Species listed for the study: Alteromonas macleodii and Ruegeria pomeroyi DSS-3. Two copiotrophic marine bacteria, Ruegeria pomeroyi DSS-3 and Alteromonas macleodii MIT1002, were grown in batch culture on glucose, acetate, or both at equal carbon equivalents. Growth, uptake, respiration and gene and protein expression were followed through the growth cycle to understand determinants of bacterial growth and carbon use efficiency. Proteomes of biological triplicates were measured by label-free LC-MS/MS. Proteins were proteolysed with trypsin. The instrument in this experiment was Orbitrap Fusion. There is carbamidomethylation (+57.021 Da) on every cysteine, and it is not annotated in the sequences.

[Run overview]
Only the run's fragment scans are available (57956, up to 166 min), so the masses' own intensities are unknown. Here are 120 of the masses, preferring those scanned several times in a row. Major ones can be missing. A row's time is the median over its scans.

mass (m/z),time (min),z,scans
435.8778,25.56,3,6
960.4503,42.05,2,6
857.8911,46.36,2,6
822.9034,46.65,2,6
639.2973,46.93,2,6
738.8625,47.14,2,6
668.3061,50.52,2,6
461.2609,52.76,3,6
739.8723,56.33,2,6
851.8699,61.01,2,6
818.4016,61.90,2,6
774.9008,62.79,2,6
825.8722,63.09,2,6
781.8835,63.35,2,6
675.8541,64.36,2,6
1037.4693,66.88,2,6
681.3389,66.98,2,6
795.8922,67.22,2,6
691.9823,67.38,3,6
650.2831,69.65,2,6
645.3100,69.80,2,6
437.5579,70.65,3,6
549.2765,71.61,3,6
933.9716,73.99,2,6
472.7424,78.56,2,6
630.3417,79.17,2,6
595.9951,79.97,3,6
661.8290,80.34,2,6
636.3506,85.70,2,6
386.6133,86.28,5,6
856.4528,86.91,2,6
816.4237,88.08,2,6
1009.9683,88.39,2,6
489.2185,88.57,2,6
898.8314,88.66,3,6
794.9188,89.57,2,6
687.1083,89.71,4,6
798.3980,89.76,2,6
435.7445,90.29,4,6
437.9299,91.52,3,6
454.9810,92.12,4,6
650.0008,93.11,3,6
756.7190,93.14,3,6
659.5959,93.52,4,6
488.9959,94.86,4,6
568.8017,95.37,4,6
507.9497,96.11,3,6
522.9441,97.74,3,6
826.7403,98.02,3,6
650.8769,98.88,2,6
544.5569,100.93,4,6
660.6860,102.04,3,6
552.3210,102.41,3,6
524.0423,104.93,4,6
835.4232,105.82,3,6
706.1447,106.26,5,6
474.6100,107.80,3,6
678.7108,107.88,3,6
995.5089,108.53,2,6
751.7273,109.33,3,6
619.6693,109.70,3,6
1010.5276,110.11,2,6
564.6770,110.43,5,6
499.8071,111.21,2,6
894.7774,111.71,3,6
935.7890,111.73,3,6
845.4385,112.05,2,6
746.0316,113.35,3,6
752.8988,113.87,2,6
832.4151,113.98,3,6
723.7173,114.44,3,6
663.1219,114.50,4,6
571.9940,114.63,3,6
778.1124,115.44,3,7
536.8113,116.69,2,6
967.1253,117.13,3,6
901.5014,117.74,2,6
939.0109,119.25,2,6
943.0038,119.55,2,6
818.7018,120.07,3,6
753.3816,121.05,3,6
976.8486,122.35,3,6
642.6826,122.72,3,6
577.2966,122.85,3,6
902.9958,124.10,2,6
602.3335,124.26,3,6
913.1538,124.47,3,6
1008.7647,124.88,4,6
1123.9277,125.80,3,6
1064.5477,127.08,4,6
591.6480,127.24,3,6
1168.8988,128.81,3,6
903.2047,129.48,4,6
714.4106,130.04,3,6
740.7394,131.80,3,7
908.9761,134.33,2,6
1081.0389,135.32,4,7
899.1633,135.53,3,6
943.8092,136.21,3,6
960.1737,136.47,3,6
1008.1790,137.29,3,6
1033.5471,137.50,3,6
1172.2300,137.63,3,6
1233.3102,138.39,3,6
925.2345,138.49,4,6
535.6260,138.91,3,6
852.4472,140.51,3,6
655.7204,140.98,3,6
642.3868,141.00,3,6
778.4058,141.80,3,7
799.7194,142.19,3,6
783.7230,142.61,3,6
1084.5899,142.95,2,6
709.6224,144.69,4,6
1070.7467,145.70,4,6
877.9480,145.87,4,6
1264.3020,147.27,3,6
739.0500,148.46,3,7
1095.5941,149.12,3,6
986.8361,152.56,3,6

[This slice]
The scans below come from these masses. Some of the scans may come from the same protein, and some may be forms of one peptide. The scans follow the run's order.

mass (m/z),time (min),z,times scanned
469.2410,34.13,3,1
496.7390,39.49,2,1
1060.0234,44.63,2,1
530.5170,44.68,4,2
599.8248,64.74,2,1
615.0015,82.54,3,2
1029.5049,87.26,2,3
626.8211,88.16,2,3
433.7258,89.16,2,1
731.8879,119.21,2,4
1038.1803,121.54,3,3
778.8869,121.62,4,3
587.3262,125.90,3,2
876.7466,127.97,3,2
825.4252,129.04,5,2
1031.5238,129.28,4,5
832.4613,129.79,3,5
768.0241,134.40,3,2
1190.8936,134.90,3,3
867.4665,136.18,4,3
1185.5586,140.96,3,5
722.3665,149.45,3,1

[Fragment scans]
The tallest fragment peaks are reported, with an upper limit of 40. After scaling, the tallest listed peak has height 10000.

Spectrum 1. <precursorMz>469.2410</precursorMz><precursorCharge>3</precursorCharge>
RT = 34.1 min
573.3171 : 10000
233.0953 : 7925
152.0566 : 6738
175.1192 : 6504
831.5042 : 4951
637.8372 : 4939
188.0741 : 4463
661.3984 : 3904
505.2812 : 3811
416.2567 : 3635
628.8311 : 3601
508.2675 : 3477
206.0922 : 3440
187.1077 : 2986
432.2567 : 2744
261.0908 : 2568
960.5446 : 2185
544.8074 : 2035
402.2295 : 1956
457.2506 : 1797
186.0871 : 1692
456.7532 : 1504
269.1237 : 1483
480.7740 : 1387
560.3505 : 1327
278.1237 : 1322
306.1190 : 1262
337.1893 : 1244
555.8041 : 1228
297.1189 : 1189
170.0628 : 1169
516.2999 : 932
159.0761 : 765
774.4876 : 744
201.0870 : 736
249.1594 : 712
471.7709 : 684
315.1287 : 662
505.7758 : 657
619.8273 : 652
Peak labels:
m/z 175.1192: y1
m/z 432.2567: y3
m/z 560.3505: y4
m/z 661.3984: y5
m/z 774.4876: y6
m/z 831.5042: y7
m/z 416.2567: y7(2+)
m/z 960.5446: y8
m/z 480.7740: y8(2+)
m/z 516.2999: y9(2+)
m/z 544.8074: y10(2+)
m/z 573.3171: y11(2+)
m/z 637.8372: y12(2+)
m/z 261.0908: b2
m/z 471.7709: y8-H2O(2+)
m/z 628.8311: y12-H2O(2+)
m/z 233.0953: a2
m/z 186.0871: GGA internal
m/z 201.0870: AE internal
m/z 315.1287: EGGA internal
ID: MEGGAEGLTKKER (prob. 0.99)
Protein: Small ribosomal subunit protein uS2 (rpsB, Q5LRZ4)

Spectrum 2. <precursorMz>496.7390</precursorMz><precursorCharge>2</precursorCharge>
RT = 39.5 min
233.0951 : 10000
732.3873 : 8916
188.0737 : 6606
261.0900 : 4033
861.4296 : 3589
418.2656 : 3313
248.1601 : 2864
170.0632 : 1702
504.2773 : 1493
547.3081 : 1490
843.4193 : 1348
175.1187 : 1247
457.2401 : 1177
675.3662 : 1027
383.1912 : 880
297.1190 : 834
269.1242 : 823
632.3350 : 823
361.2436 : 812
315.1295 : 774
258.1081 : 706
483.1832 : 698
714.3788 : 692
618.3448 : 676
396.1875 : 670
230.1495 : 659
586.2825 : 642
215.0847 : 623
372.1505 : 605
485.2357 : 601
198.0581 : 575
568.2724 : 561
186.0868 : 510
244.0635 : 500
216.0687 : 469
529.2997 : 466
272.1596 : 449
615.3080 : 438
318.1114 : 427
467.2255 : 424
Against scan 1, this peptide measures about 413.24 Da lighter. Recurring here: that scan's b2. Moved by the same mass: that scan's y5 to 248.1601 (y2 here), y6 to 361.2436 (y3 here), y7 to 418.2656 (y4 here), y8 to 547.3081 (y5 here).
Peak labels:
m/z 248.1601: y2
m/z 361.2436: y3
m/z 418.2656: y4
m/z 547.3081: y5
m/z 618.3448: y6
m/z 675.3662: y7
m/z 732.3873: y8
m/z 861.4296: y9
m/z 261.0900: b2
m/z 318.1114: b3
m/z 230.1495: y2-H2O
m/z 529.2997: y5-H2O
m/z 714.3788: y8-H2O
m/z 843.4193: y9-H2O
m/z 233.0951: a2
m/z 186.0868: GGA internal
m/z 258.1081: GAE internal
m/z 272.1596: GLT internal
m/z 315.1295: EGGA internal
ID: MEGGAEGLTK (prob. 0.99)
Protein: Small ribosomal subunit protein uS2 (rpsB, Q5LRZ4)

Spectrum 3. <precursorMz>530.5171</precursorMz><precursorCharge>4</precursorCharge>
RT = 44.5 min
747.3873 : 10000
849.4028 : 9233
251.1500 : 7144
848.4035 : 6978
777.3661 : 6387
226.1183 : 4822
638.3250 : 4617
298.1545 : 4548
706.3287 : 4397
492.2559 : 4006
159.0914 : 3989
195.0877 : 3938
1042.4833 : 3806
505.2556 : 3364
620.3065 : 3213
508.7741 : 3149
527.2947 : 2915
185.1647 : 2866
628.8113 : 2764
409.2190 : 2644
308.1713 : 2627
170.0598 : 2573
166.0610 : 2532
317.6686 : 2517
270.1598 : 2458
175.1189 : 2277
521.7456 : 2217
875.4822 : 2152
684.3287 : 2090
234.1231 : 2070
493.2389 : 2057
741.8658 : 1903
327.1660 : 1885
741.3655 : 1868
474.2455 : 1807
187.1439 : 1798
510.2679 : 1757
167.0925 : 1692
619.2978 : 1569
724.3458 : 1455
Peak labels:
m/z 175.1189: y1
m/z 505.2556: y4
m/z 619.2978: y5
m/z 706.3287: y6
m/z 777.3661: y7
m/z 848.4035: y8
m/z 493.2389: y9(2+)
m/z 1042.4833: y10
m/z 521.7456: y10(2+)
m/z 628.8113: y12(2+)
m/z 741.3655: y14(2+)
m/z 251.1500: b2
m/z 308.1713: b3
m/z 409.2190: b4
m/z 510.2679: b5
m/z 638.3250: b6
m/z 684.3287: y13-NH3(2+)
m/z 492.2559: b5-H2O
m/z 167.0925: HG-CO internal
m/z 195.0877: HG internal
m/z 226.1183: QP internal
m/z 327.1660: TQP internal
m/z 741.8658: y14(2+) isotope
ID: IHGTTQPQTIGHAASNGCIR (prob. 0.99)
Protein: ErfK/YbiS/YcfS/YnhG family protein/Tat domain protein (SPO0438, Q5LWA4)

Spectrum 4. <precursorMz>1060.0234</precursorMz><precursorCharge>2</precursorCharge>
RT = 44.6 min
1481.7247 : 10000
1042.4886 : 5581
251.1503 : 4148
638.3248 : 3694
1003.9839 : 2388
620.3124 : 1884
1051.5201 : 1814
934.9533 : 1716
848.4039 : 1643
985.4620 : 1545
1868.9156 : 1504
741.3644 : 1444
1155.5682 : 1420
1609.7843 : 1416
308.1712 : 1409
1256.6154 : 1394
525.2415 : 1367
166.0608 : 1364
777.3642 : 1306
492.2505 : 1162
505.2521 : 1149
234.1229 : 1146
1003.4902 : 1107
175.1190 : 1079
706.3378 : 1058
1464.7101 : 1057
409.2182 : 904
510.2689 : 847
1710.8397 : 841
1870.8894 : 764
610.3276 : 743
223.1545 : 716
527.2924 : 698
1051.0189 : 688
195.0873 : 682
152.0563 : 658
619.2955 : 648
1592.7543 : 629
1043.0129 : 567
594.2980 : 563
The same neutral mass as scan 3, in a different charge state and at about the same time. Recurring here: that scan's b6, y1, y4, y5, y7, y8, y10 and y14(2+).
Peak labels:
m/z 175.1190: y1
m/z 505.2521: y4
m/z 619.2955: y5
m/z 777.3642: y7
m/z 848.4039: y8
m/z 985.4620: y9
m/z 1042.4886: y10
m/z 1155.5682: y11
m/z 1256.6154: y12
m/z 1481.7247: y14
m/z 741.3644: y14(2+)
m/z 1609.7843: y15
m/z 1710.8397: y16
m/z 1868.9156: y18
m/z 934.9533: y18(2+)
m/z 1003.4902: y19(2+)
m/z 251.1503: b2
m/z 308.1712: b3
m/z 409.2182: b4
m/z 510.2689: b5
m/z 638.3248: b6
m/z 1464.7101: y14-NH3
m/z 1592.7543: y15-NH3
m/z 492.2505: b5-H2O
m/z 620.3124: b6-H2O
m/z 223.1545: a2
m/z 610.3276: a6
m/z 1051.0189: precursor-H2O(2+)
m/z 1051.5201: precursor-NH3(2+)
m/z 195.0873: HG internal
m/z 1003.9839: y19(2+) isotope
ID: IHGTTQPQTIGHAASNGCIR (prob. 0.99)
Protein: ErfK/YbiS/YcfS/YnhG family protein/Tat domain protein (SPO0438, Q5LWA4)

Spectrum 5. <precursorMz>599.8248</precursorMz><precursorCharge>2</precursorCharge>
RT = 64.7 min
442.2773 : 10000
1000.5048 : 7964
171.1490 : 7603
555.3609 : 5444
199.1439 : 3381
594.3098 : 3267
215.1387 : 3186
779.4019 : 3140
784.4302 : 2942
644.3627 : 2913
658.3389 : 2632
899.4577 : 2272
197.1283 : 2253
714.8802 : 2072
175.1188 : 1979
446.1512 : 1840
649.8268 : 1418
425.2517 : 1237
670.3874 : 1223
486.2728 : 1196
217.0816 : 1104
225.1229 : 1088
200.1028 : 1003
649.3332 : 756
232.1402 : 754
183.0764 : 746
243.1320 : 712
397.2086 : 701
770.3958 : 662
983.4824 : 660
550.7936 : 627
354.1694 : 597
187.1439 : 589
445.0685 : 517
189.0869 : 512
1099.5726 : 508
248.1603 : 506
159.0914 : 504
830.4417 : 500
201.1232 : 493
Peak labels:
m/z 175.1188: y1
m/z 232.1402: y2
m/z 442.2773: y4
m/z 555.3609: y5
m/z 670.3874: y6
m/z 784.4302: y7
m/z 899.4577: y8
m/z 1000.5048: y9
m/z 1099.5726: y10
m/z 199.1439: b2
m/z 425.2517: y4-NH3
m/z 983.4824: y9-NH3
m/z 397.2086: b4-H2O
m/z 171.1490: a2
m/z 189.0869: TD-CO internal
m/z 201.1232: VT internal
m/z 217.0816: TD internal
m/z 446.1512: TDND internal
ID: VVTDNDIPLGR (prob. 0.99)
Protein: DUF2007 domain-containing protein (SPO0320, Q5LXB4)

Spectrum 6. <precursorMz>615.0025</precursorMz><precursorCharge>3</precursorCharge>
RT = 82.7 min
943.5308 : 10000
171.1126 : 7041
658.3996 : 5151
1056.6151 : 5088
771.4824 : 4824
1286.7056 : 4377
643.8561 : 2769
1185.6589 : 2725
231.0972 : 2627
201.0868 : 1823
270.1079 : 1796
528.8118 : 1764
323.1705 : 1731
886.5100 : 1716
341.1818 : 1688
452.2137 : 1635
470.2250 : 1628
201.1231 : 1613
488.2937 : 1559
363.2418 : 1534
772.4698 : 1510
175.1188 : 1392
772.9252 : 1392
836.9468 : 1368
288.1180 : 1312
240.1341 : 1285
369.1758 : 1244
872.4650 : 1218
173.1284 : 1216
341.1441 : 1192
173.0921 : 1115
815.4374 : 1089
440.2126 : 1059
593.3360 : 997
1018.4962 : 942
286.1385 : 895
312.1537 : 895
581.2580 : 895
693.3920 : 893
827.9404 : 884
Peak labels:
m/z 175.1188: y1
m/z 312.1537: b3
m/z 943.5308: b8
m/z 1056.6151: b9
m/z 528.8118: b9(2+)
m/z 1185.6589: b10
m/z 593.3360: b10(2+)
m/z 1286.7056: b11
m/z 643.8561: b11(2+)
m/z 270.1079: ETG-H2O internal
m/z 288.1180: ETG internal
ID: DPVFRSKLIETGVPER (prob. 0.90)
Protein: Signal peptidase I (lepB, A0A6T9Y383, Alteromonas macleodii)

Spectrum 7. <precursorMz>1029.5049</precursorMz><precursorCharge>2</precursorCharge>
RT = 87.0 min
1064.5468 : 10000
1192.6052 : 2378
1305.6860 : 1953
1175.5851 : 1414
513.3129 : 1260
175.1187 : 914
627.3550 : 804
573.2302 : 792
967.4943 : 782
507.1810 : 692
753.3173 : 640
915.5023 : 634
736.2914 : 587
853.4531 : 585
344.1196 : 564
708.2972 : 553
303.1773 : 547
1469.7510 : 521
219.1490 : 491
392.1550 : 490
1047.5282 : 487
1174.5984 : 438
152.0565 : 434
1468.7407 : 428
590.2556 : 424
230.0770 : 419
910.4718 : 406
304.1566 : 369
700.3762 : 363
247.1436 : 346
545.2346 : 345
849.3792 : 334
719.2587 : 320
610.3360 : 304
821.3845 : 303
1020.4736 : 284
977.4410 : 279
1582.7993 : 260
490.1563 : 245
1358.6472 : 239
Peak labels:
m/z 175.1187: y1
m/z 303.1773: y3
m/z 513.3129: y5
m/z 627.3550: y6
m/z 853.4531: y8
m/z 910.4718: y9
m/z 967.4943: y10
m/z 1064.5468: y11
m/z 1192.6052: y12
m/z 1305.6860: y13
m/z 1468.7407: y14
m/z 1582.7993: y15
m/z 247.1436: b2
m/z 590.2556: b5
m/z 753.3173: b6
m/z 1047.5282: y11-NH3
m/z 1174.5984: y12-H2O
m/z 1175.5851: y12-NH3
m/z 573.2302: b5-NH3
m/z 736.2914: b6-NH3
m/z 849.3792: b7-NH3
m/z 977.4410: b8-NH3
m/z 219.1490: a2
m/z 230.0770: DN internal
m/z 344.1196: DNN internal
m/z 392.1550: NNY internal
m/z 507.1810: DNNY internal
m/z 1469.7510: y14 isotope
ID: FVDNNYIQPGGPENPLGAR (prob. 0.99)
Protein: ErfK/YbiS/YcfS/YnhG family protein/Tat domain protein (SPO0438, Q5LWA4)

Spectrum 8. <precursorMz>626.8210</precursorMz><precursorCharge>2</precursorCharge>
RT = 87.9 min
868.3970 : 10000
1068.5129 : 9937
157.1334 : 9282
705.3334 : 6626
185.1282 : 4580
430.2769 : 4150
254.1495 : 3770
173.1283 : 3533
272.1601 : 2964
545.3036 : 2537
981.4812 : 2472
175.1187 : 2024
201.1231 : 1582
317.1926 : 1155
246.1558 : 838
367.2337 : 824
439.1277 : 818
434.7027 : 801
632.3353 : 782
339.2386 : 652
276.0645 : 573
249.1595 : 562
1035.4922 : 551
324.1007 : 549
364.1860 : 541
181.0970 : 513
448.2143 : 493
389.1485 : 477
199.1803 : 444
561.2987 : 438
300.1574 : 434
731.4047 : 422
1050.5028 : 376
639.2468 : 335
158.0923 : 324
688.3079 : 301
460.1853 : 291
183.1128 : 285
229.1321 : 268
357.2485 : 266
Peak labels:
m/z 175.1187: y1
m/z 246.1558: y2
m/z 317.1926: y3
m/z 430.2769: y4
m/z 545.3036: y5
m/z 705.3334: y6
m/z 868.3970: y7
m/z 434.7027: y7(2+)
m/z 981.4812: y8
m/z 1068.5129: y9
m/z 185.1282: b2
m/z 272.1601: b3
m/z 158.0923: y1-NH3
m/z 229.1321: y2-NH3
m/z 688.3079: y6-NH3
m/z 1050.5028: y9-H2O
m/z 254.1495: b3-H2O
m/z 367.2337: b4-H2O
m/z 157.1334: a2
m/z 173.1283: IS-CO internal
m/z 183.1128: IS-H2O internal
m/z 201.1231: IS internal
m/z 276.0645: CD internal
m/z 300.1574: DLA internal
m/z 324.1007: YC internal
m/z 364.1860: SLY internal
m/z 389.1485: CDL internal
m/z 439.1277: YCD internal
m/z 460.1853: CDLA internal
ID: AISLYCDLAAR (prob. 0.99)
Protein: Small ribosomal subunit protein uS2 (rpsB, Q5LRZ4)

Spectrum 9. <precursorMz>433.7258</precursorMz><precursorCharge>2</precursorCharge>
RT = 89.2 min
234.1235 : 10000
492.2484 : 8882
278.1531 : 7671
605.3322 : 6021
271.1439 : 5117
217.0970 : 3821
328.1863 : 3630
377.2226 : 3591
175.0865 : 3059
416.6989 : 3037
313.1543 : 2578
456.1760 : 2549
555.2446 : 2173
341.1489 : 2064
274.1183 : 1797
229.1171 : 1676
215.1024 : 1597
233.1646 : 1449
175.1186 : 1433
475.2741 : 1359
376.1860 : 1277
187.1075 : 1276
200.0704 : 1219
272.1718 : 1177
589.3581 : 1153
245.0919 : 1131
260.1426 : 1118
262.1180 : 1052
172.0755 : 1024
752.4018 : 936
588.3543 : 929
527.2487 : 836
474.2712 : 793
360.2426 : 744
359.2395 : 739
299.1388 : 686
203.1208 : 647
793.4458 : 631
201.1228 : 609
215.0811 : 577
Peak labels:
m/z 278.1531: y2
m/z 377.2226: y3
m/z 492.2484: y4
m/z 605.3322: y5
m/z 752.4018: y6
m/z 262.1180: b2
m/z 260.1426: y2-H2O
m/z 245.0919: b2-NH3
m/z 234.1235: a2
m/z 187.1075: DV-CO internal
m/z 201.1228: LD-CO internal
m/z 215.1024: DV internal
m/z 229.1171: LD internal
m/z 328.1863: LDV internal
m/z 376.1860: FLD internal
ID: NFLDVMK (prob. 0.99)
Protein: Anthranilate synthase component II (trpG, Q5LRH9)

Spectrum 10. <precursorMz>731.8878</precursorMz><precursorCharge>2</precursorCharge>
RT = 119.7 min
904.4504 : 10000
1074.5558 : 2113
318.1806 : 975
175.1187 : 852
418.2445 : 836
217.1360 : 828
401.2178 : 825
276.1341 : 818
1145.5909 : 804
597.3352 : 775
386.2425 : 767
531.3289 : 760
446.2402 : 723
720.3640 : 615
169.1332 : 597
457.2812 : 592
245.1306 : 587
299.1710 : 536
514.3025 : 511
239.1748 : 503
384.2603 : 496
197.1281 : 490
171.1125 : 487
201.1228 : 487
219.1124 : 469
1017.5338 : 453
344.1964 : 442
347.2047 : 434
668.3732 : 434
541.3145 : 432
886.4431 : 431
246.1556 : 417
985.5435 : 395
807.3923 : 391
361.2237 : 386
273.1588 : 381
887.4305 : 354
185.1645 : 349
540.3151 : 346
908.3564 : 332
Peak labels:
m/z 175.1187: y1
m/z 347.2047: y3
m/z 720.3640: y6
m/z 807.3923: y7
m/z 904.4504: y8
m/z 1017.5338: y9
m/z 1074.5558: y10
m/z 1145.5909: y11
m/z 171.1125: b2
m/z 318.1806: b3
m/z 446.2402: b5
m/z 886.4431: y8-H2O
m/z 887.4305: y8-NH3
m/z 541.3145: b6-H2O
m/z 418.2445: a5
m/z 219.1124: FA internal
m/z 276.1341: FAG internal
ID: GLFAGLPSPFEATR (prob. 0.99)
Protein: Anthranilate synthase component II (trpG, Q5LRH9)

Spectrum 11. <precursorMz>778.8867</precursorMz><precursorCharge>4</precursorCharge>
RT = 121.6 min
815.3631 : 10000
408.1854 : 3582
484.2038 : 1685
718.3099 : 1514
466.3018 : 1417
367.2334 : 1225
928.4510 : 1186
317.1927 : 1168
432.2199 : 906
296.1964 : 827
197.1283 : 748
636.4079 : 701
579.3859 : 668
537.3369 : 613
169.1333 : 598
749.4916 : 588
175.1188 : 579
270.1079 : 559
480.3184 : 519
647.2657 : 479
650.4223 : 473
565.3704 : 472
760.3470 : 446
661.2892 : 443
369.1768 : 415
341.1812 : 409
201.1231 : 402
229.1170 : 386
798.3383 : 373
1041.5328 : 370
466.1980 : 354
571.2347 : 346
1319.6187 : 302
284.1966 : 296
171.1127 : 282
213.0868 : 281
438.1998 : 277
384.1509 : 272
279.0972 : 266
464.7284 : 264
Peak labels:
m/z 175.1188: y1
m/z 317.1927: y3
m/z 432.2199: y4
m/z 661.2892: y6
m/z 718.3099: y7
m/z 815.3631: y8
m/z 408.1854: y8(2+)
m/z 928.4510: y9
m/z 464.7284: y9(2+)
m/z 1041.5328: y10
m/z 1319.6187: y12
m/z 171.1127: b2
m/z 284.1966: b3
m/z 480.3184: b5
m/z 579.3859: b6
m/z 650.4223: b7
m/z 749.4916: b8
m/z 798.3383: y8-NH3
m/z 169.1333: PV-CO internal
m/z 197.1283: PV internal
m/z 213.0868: PD internal
m/z 270.1079: PDG internal
m/z 279.0972: DY internal
m/z 296.1964: PVV internal
m/z 367.2334: GIPV internal
m/z 369.1768: PDGV internal
m/z 384.1509: PGND internal
m/z 466.3018: PVVAV internal
m/z 484.2038: PDGVD internal
m/z 565.3704: PVVAVV internal
m/z 647.2657: PDGVDY internal
ID: LGIPVVAVVDTNCSPDGVDYIIPGNDDAAR (prob. 0.99)
Protein: Small ribosomal subunit protein uS2 (rpsB, Q5LRZ4)

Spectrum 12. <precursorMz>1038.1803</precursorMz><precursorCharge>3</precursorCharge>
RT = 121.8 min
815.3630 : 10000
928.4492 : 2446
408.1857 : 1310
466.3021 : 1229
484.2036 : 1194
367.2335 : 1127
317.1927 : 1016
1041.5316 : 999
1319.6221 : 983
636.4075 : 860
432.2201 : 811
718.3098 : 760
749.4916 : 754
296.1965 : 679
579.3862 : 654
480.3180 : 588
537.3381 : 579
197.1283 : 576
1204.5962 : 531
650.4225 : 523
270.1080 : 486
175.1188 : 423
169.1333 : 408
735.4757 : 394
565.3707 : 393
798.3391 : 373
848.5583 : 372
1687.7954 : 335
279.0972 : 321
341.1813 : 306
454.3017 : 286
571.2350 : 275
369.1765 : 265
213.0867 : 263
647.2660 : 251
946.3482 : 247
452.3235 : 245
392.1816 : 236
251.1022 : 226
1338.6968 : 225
The same neutral mass as scan 11, at another charge and at about the same time. Recurring here: that scan's y3, y4, y7, y8, y8(2+), y9, y10 and y12.
Peak labels:
m/z 175.1188: y1
m/z 317.1927: y3
m/z 432.2201: y4
m/z 718.3098: y7
m/z 815.3630: y8
m/z 408.1857: y8(2+)
m/z 928.4492: y9
m/z 1041.5316: y10
m/z 1204.5962: y11
m/z 1319.6221: y12
m/z 1687.7954: y16
m/z 480.3180: b5
m/z 579.3862: b6
m/z 650.4225: b7
m/z 749.4916: b8
m/z 848.5583: b9
m/z 1338.6968: b13
m/z 798.3391: y8-NH3
m/z 452.3235: a5
m/z 169.1333: PV-CO internal
m/z 197.1283: PV internal
m/z 213.0867: PD internal
m/z 251.1022: DY-CO internal
m/z 270.1080: PDG internal
m/z 279.0972: DY internal
m/z 296.1965: PVV internal
m/z 367.2335: GIPV internal
m/z 369.1765: PDGV internal
m/z 392.1816: DYI internal
m/z 466.3021: PVVAV internal
m/z 484.2036: PDGVD internal
m/z 565.3707: PVVAVV internal
m/z 647.2660: PDGVDY internal
ID: LGIPVVAVVDTNCSPDGVDYIIPGNDDAAR (prob. 0.99)
Protein: Small ribosomal subunit protein uS2 (rpsB, Q5LRZ4)

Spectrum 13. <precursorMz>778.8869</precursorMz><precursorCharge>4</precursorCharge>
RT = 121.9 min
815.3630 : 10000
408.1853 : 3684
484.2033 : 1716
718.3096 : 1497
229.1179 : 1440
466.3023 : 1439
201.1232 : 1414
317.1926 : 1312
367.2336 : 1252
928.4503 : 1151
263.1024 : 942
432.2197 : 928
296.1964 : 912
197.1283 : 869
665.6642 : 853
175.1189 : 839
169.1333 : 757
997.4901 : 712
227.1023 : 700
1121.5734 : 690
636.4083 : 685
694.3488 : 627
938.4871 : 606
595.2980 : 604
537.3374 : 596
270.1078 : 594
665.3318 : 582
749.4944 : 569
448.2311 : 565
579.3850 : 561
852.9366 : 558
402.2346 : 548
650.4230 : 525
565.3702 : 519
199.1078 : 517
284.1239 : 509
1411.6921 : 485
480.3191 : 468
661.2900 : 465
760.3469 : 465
Same neutral mass as scan 12, in a different charge state and at about the same time. Recurring here: that scan's b8, y1, y3, y4, y7, y8, y8(2+) and y9.
Peak labels:
m/z 175.1189: y1
m/z 317.1926: y3
m/z 432.2197: y4
m/z 661.2900: y6
m/z 718.3096: y7
m/z 815.3630: y8
m/z 408.1853: y8(2+)
m/z 928.4503: y9
m/z 480.3191: b5
m/z 579.3850: b6
m/z 650.4230: b7
m/z 749.4944: b8
m/z 169.1333: PV-CO internal
m/z 197.1283: PV internal
m/z 270.1078: PDG internal
m/z 296.1964: PVV internal
m/z 367.2336: GIPV internal
m/z 466.3023: PVVAV internal
m/z 484.2033: PDGVD internal
m/z 565.3702: PVVAVV internal
ID: LGIPVVAVVDTNCSPDGVDYIIPGNDDAAR (prob. 0.90)
Protein: Small ribosomal subunit protein uS2 (rpsB, Q5LRZ4)

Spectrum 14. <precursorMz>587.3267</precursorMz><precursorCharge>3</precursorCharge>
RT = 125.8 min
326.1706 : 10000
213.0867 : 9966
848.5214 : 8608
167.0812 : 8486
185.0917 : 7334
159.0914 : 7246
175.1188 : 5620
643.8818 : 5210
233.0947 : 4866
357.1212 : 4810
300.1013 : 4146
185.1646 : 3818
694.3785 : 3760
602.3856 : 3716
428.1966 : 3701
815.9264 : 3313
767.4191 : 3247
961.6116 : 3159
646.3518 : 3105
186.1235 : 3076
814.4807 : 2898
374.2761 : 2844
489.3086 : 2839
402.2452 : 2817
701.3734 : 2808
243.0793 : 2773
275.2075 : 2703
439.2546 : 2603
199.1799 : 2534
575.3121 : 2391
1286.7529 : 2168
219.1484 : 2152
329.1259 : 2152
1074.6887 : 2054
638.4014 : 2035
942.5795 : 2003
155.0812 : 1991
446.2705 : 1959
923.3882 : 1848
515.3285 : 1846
Peak labels:
m/z 275.2075: y2
m/z 374.2761: y3
m/z 489.3086: y4
m/z 602.3856: y5
m/z 848.5214: y7
m/z 961.6116: y8
m/z 1074.6887: y9
m/z 1286.7529: y11
m/z 643.8818: y11(2+)
m/z 243.0793: b2-H2O
m/z 300.1013: b3-H2O
m/z 357.1212: b4-H2O
m/z 233.0947: a2
m/z 326.1706: PDL internal
m/z 439.2546: PDLL internal
ID: EMGGVPDLLFVIDVKK (prob. 0.99)
Protein: Small ribosomal subunit protein uS2 (rpsB, Q5LRZ4)

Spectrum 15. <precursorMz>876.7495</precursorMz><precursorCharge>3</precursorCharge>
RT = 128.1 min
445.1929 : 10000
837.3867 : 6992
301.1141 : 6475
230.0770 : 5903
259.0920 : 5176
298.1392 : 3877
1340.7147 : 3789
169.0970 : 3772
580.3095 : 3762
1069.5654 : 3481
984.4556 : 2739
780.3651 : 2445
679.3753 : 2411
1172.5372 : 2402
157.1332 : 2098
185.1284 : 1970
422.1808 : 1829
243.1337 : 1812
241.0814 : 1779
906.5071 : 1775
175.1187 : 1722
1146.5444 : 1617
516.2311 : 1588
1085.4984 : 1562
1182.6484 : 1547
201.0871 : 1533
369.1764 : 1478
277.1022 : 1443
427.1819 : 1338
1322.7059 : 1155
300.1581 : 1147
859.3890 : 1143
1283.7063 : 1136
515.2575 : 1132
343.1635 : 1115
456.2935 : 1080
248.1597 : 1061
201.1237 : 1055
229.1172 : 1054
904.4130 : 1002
Peak labels:
m/z 277.1022: y2
m/z 445.1929: y4
m/z 516.2311: y5
m/z 859.3890: b9
m/z 259.0920: y2-H2O
m/z 427.1819: y4-H2O
m/z 298.1392: EAP internal
m/z 300.1581: ALD internal
m/z 343.1635: AGVD internal
m/z 369.1764: EAPA internal
ID: AALDGMTAQLGAAGVDLGELEEAPAEE (prob. 0.60)
Protein: Small ribosomal subunit protein uS2 (rpsB, Q5LRZ4), if the peptide is right

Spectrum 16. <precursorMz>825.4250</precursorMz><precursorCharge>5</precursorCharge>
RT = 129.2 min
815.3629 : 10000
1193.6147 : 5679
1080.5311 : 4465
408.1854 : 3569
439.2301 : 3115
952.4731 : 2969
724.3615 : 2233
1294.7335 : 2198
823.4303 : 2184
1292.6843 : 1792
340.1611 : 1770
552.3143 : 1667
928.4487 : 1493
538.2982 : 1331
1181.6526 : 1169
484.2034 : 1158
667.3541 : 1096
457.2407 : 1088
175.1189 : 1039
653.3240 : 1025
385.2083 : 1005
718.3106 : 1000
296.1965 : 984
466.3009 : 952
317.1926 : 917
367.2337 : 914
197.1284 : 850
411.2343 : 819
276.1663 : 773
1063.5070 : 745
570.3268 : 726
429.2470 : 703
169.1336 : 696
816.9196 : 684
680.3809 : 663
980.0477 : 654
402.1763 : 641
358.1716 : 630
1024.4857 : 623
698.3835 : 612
Relative to scan 12, the neutral mass is about 1010.57 Da heavier. Shared peaks include that scan's y1, y3, y7, y8, y8(2+) and y9.
Peak labels:
m/z 175.1189: y1
m/z 317.1926: y3
m/z 718.3106: y7
m/z 815.3629: y8
m/z 408.1854: y8(2+)
m/z 928.4487: y9
m/z 385.2083: b4
m/z 1181.6526: b12
m/z 1294.7335: b13
m/z 296.1965: PVV internal
m/z 367.2337: GIPV internal
m/z 466.3009: PVVAV internal
m/z 484.2034: PDGVD internal
ID: EALAIAEANKLGIPVVAVVDTNCSPDGVDYIIPGNDDAAR (prob. 0.60)
Protein: Small ribosomal subunit protein uS2 (rpsB, Q5LRZ4), if the peptide is right

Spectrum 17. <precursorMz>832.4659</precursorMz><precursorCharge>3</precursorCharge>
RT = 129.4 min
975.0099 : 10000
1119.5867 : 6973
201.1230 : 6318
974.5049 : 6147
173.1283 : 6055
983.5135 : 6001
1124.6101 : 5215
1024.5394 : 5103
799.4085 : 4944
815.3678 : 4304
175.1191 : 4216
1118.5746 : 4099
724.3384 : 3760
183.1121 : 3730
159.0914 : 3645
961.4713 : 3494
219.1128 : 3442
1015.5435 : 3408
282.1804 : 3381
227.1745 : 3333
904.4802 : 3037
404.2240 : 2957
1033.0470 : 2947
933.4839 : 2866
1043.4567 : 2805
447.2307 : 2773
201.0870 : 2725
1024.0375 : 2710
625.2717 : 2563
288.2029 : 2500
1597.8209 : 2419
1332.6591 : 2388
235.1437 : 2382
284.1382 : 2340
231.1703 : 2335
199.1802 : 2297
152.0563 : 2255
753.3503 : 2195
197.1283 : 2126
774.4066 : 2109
Peak labels:
m/z 231.1703: y2
m/z 625.2717: b5
m/z 724.3384: b6
m/z 1597.8209: b13
m/z 799.4085: b13(2+)
m/z 904.4802: b15(2+)
m/z 983.5135: b17(2+)
m/z 1033.0470: b18(2+)
m/z 974.5049: b17-H2O(2+)
m/z 975.0099: b17-NH3(2+)
m/z 1024.0375: b18-H2O(2+)
m/z 1024.5394: b18-NH3(2+)
ID: MLNEHVIDLYNRVPLGTVVTVL (prob. 0.90)
Protein: ErfK/YbiS/YcfS/YnhG family protein/Tat domain protein (SPO0438, Q5LWA4)

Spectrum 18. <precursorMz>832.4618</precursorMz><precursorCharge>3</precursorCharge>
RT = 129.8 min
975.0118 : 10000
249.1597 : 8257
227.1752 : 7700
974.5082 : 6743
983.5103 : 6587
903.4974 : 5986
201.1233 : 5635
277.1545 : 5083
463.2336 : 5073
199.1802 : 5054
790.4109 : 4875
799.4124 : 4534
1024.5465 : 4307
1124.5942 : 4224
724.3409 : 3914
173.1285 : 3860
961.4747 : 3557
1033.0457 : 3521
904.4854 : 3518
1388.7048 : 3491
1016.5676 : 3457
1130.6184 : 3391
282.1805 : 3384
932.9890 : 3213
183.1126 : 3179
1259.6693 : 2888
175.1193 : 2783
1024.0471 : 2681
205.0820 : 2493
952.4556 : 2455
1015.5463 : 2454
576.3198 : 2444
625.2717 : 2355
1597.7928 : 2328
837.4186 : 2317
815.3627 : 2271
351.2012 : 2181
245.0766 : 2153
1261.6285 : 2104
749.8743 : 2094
Same precursor as scan 17 and at about the same time. Shared peaks include scan 17's b5, b6, b13, b13(2+), b15(2+), b17(2+) and b18(2+).
Peak labels:
m/z 625.2717: b5
m/z 724.3409: b6
m/z 837.4186: b7
m/z 952.4556: b8
m/z 749.8743: b12(2+)
m/z 1597.7928: b13
m/z 799.4124: b13(2+)
m/z 904.4854: b15(2+)
m/z 932.9890: b16(2+)
m/z 983.5103: b17(2+)
m/z 1033.0457: b18(2+)
m/z 790.4109: b13-H2O(2+)
m/z 974.5082: b17-H2O(2+)
m/z 975.0118: b17-NH3(2+)
m/z 1024.0471: b18-H2O(2+)
m/z 1024.5465: b18-NH3(2+)
m/z 1124.5942: b20-NH3(2+)
m/z 173.1285: TV-CO internal
m/z 183.1126: TV-H2O internal
m/z 201.1233: TV internal
m/z 249.1597: LY-CO internal
m/z 277.1545: LY internal
ID: MLNEHVIDLYNRVPLGTVVTVL (prob. 0.90)
Protein: ErfK/YbiS/YcfS/YnhG family protein/Tat domain protein (SPO0438, Q5LWA4)

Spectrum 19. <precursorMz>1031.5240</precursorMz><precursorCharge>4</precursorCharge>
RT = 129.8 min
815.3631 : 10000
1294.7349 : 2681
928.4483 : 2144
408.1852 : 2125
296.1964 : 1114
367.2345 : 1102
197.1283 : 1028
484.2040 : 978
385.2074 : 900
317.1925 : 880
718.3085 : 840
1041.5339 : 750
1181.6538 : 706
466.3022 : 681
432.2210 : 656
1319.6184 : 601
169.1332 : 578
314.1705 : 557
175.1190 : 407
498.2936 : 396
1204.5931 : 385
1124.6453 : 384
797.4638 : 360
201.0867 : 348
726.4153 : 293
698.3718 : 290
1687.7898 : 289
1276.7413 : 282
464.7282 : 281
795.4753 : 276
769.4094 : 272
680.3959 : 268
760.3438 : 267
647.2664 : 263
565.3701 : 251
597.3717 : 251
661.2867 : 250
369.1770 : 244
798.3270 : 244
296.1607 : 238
Against scan 12, this peptide measures about 1010.55 Da heavier. Shared peaks include scan 12's y7, y8, y8(2+), y9, y10, y11, y12 and y16.
Peak labels:
m/z 175.1190: y1
m/z 317.1925: y3
m/z 432.2210: y4
m/z 661.2867: y6
m/z 718.3085: y7
m/z 815.3631: y8
m/z 408.1852: y8(2+)
m/z 928.4483: y9
m/z 464.7282: y9(2+)
m/z 1041.5339: y10
m/z 1204.5931: y11
m/z 1319.6184: y12
m/z 1687.7898: y16
m/z 201.0867: b2
m/z 314.1705: b3
m/z 385.2074: b4
m/z 498.2936: b5
m/z 698.3718: b7
m/z 769.4094: b8
m/z 1181.6538: b12
m/z 1294.7349: b13
m/z 296.1607: b3-H2O
m/z 169.1332: PV-CO internal
m/z 197.1283: PV internal
m/z 296.1964: PVV internal
m/z 367.2345: GIPV internal
m/z 369.1770: PDGV internal
m/z 466.3022: PVVAV internal
m/z 484.2040: PDGVD internal
m/z 565.3701: PVVAVV internal
m/z 647.2664: PDGVDY internal
ID: EALAIAEANKLGIPVVAVVDTNCSPDGVDYIIPGNDDAAR (prob. 0.99)
Protein: Small ribosomal subunit protein uS2 (rpsB, Q5LRZ4)

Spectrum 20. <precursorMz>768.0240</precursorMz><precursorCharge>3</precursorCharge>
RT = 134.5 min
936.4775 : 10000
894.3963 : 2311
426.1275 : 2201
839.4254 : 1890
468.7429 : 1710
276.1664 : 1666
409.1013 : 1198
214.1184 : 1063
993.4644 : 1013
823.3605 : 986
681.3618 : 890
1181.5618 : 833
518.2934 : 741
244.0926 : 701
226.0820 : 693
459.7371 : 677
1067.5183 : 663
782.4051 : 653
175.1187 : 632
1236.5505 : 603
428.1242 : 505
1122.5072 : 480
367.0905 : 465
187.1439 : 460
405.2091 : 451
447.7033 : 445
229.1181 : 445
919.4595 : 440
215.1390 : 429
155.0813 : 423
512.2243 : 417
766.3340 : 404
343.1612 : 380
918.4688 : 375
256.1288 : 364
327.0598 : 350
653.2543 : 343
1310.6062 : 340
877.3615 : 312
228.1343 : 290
Peak labels: nothing assigned
ID: unassigned

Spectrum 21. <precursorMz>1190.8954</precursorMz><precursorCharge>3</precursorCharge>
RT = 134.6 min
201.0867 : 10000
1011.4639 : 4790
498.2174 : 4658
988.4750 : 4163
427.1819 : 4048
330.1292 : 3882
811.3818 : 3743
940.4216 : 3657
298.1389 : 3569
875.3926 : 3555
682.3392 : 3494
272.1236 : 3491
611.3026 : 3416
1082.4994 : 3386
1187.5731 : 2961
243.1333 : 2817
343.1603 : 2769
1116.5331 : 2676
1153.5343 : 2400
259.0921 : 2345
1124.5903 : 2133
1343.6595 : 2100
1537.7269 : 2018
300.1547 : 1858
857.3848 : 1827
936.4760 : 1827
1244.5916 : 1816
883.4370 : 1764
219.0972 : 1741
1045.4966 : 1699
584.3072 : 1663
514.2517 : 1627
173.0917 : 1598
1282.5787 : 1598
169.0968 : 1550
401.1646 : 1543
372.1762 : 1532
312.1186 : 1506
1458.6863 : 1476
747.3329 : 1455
Peak labels:
m/z 219.0972: y2
m/z 747.3329: b8
m/z 875.3926: b9
m/z 988.4750: b10
m/z 1045.4966: b11
m/z 1116.5331: b12
m/z 1187.5731: b13
m/z 1244.5916: b14
m/z 1343.6595: b15
m/z 1458.6863: b16
m/z 201.0867: y2-H2O
m/z 272.1236: y3-H2O
m/z 343.1603: y4-H2O
m/z 857.3848: b9-H2O
m/z 298.1389: EAP internal
m/z 300.1547: ALD internal
m/z 312.1186: EEA-H2O internal
m/z 330.1292: EEA internal
m/z 372.1762: ELE internal
m/z 401.1646: AEEA internal
m/z 427.1819: EEAP internal
m/z 498.2174: PAEEA internal
m/z 611.3026: PAEEAL internal
ID: AALDGM(ox)TAQLGAAGVDLGELEEAPAEEALAEEAAAEA (prob. 0.90)
Protein: Small ribosomal subunit protein uS2 (rpsB, Q5LRZ4)

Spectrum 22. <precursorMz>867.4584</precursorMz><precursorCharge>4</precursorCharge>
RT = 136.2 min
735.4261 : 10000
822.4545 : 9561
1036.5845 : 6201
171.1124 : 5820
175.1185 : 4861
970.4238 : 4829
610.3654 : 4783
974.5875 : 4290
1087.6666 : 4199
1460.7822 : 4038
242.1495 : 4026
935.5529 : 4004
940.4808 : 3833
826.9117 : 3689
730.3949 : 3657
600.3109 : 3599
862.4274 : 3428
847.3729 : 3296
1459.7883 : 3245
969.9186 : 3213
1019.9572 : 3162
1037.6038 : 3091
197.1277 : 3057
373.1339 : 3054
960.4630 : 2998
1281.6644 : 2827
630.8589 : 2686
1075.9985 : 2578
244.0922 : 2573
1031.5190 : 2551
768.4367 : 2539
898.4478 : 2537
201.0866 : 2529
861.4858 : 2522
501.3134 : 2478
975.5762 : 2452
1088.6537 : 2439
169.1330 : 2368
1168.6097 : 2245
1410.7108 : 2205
Peak labels: nothing assigned
ID: not identified

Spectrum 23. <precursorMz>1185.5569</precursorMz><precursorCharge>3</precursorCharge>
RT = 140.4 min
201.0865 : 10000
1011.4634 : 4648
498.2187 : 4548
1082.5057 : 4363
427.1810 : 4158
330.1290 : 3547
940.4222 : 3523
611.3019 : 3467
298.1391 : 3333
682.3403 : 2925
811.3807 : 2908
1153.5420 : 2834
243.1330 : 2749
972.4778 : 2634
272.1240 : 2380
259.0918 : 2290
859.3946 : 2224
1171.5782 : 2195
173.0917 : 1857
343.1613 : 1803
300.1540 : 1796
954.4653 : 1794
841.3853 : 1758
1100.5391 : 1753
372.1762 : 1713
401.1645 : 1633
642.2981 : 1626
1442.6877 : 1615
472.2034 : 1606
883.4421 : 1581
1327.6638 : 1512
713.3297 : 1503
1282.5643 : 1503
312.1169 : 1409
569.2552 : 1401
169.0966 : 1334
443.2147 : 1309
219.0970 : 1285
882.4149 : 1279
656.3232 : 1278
Compared with scan 21, this peptide measures about 16.02 Da lighter. The peaks in common include that scan's y2. Moved by the same mass: that scan's b9 to 859.3946, b10 to 972.4778, b12 to 1100.5391, b13 to 1171.5782, b15 to 1327.6638.
Peak labels:
m/z 219.0970: y2
m/z 859.3946: b9
m/z 972.4778: b10
m/z 1100.5391: b12
m/z 1171.5782: b13
m/z 1327.6638: b15
m/z 1442.6877: b16
m/z 201.0865: y2-H2O
m/z 272.1240: y3-H2O
m/z 343.1613: y4-H2O
m/z 713.3297: b8-H2O
m/z 841.3853: b9-H2O
m/z 954.4653: b10-H2O
m/z 298.1391: EAP internal
m/z 300.1540: ALD internal
m/z 312.1169: EEA-H2O internal
m/z 330.1290: EEA internal
m/z 372.1762: ELE internal
m/z 401.1645: AEEA internal
m/z 427.1810: EEAP internal
m/z 443.2147: LEEA internal
m/z 498.2187: PAEEA internal
m/z 611.3019: PAEEAL internal
ID: AALDGMTAQLGAAGVDLGELEEAPAEEALAEEAAAEA (prob. 0.60)
Protein: Small ribosomal subunit protein uS2 (rpsB, Q5LRZ4), if the peptide is right

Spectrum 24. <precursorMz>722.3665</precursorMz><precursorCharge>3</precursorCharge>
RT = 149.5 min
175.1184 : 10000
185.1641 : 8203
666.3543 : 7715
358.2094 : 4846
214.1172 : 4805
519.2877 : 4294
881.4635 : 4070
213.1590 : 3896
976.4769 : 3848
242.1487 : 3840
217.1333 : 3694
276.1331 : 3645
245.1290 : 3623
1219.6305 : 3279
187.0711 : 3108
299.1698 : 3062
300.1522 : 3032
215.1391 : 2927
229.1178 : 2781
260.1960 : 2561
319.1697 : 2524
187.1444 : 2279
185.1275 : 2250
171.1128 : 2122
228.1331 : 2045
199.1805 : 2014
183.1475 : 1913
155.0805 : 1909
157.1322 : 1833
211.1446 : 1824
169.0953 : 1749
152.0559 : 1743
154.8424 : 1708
Peak labels:
m/z 175.1184: y1
m/z 171.1128: b2
m/z 228.1331: b3
m/z 299.1698: b4
ID: LGGAVGVCCQKVSEAEVFVR (prob. 0.45)
Protein: 3-hydroxy-D-aspartate aldolase (SPOA0146, Q5LL81), if the peptide is right

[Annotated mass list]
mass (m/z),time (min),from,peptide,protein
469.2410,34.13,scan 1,MEGGAEGLTKKER,rpsB
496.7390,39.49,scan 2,MEGGAEGLTK,rpsB
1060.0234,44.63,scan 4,IHGTTQPQTIGHAASNGCIR,ErfK/YbiS/YcfS/YnhG family protein/Tat domain protein (Q5LWA4)
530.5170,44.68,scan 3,IHGTTQPQTIGHAASNGCIR,ErfK/YbiS/YcfS/YnhG family protein/Tat domain protein (Q5LWA4)
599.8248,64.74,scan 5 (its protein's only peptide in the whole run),VVTDNDIPLGR,DUF2007 domain-containing protein (Q5LXB4) (rests on one peptide)
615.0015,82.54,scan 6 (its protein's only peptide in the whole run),DPVFRSKLIETGVPER,lepB (rests on one peptide)
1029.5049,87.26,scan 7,FVDNNYIQPGGPENPLGAR,ErfK/YbiS/YcfS/YnhG family protein/Tat domain protein (Q5LWA4)
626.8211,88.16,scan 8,AISLYCDLAAR,rpsB
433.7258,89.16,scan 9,NFLDVMK,trpG
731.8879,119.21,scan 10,GLFAGLPSPFEATR,trpG
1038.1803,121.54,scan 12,LGIPVVAVVDTNCSPDGVDYIIPGNDDAAR,rpsB
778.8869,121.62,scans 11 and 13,LGIPVVAVVDTNCSPDGVDYIIPGNDDAAR,rpsB
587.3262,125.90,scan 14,EMGGVPDLLFVIDVKK,rpsB
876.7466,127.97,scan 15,AALDGMTAQLGAAGVDLGELEEAPAEE (uncertain),"rpsB, if the peptide is right"
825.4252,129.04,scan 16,EALAIAEANKLGIPVVAVVDTNCSPDGVDYIIPGNDDAAR (uncertain),"rpsB, if the peptide is right"
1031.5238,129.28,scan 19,EALAIAEANKLGIPVVAVVDTNCSPDGVDYIIPGNDDAAR,rpsB
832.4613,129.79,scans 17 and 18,MLNEHVIDLYNRVPLGTVVTVL,ErfK/YbiS/YcfS/YnhG family protein/Tat domain protein (Q5LWA4)
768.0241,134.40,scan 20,no label,-
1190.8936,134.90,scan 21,AALDGM(ox)TAQLGAAGVDLGELEEAPAEEALAEEAAAEA,rpsB
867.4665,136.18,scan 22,no label,-
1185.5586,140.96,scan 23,AALDGMTAQLGAAGVDLGELEEAPAEEALAEEAAAEA (uncertain),"rpsB, if the peptide is right"
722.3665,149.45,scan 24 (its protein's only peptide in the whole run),LGGAVGVCCQKVSEAEVFVR (only a guess),"3-hydroxy-D-aspartate aldolase (Q5LL81), if the peptide is right (rests on one peptide)"

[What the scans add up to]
- Scans 1, 2, 8, 11, 12, 13, 14, 19 and 21: 7 peptides of Small ribosomal subunit protein uS2 (rpsB, Q5LRZ4). These scans cover residues 123-135 and 154-257 of its 257 residues. Scans 15, 16 and 23 may belong here too.
- Scans 3, 4, 7, 17 and 18: 3 peptides of ErfK/YbiS/YcfS/YnhG family protein/Tat domain protein (SPO0438, Q5LWA4). These scans cover residues 111-129 and 144-185 of its 185 residues.
- Scans 9 and 10: 2 peptides of Anthranilate synthase component II (trpG, Q5LRH9). These scans cover residues 114-127 and 184-190 of its 193 residues.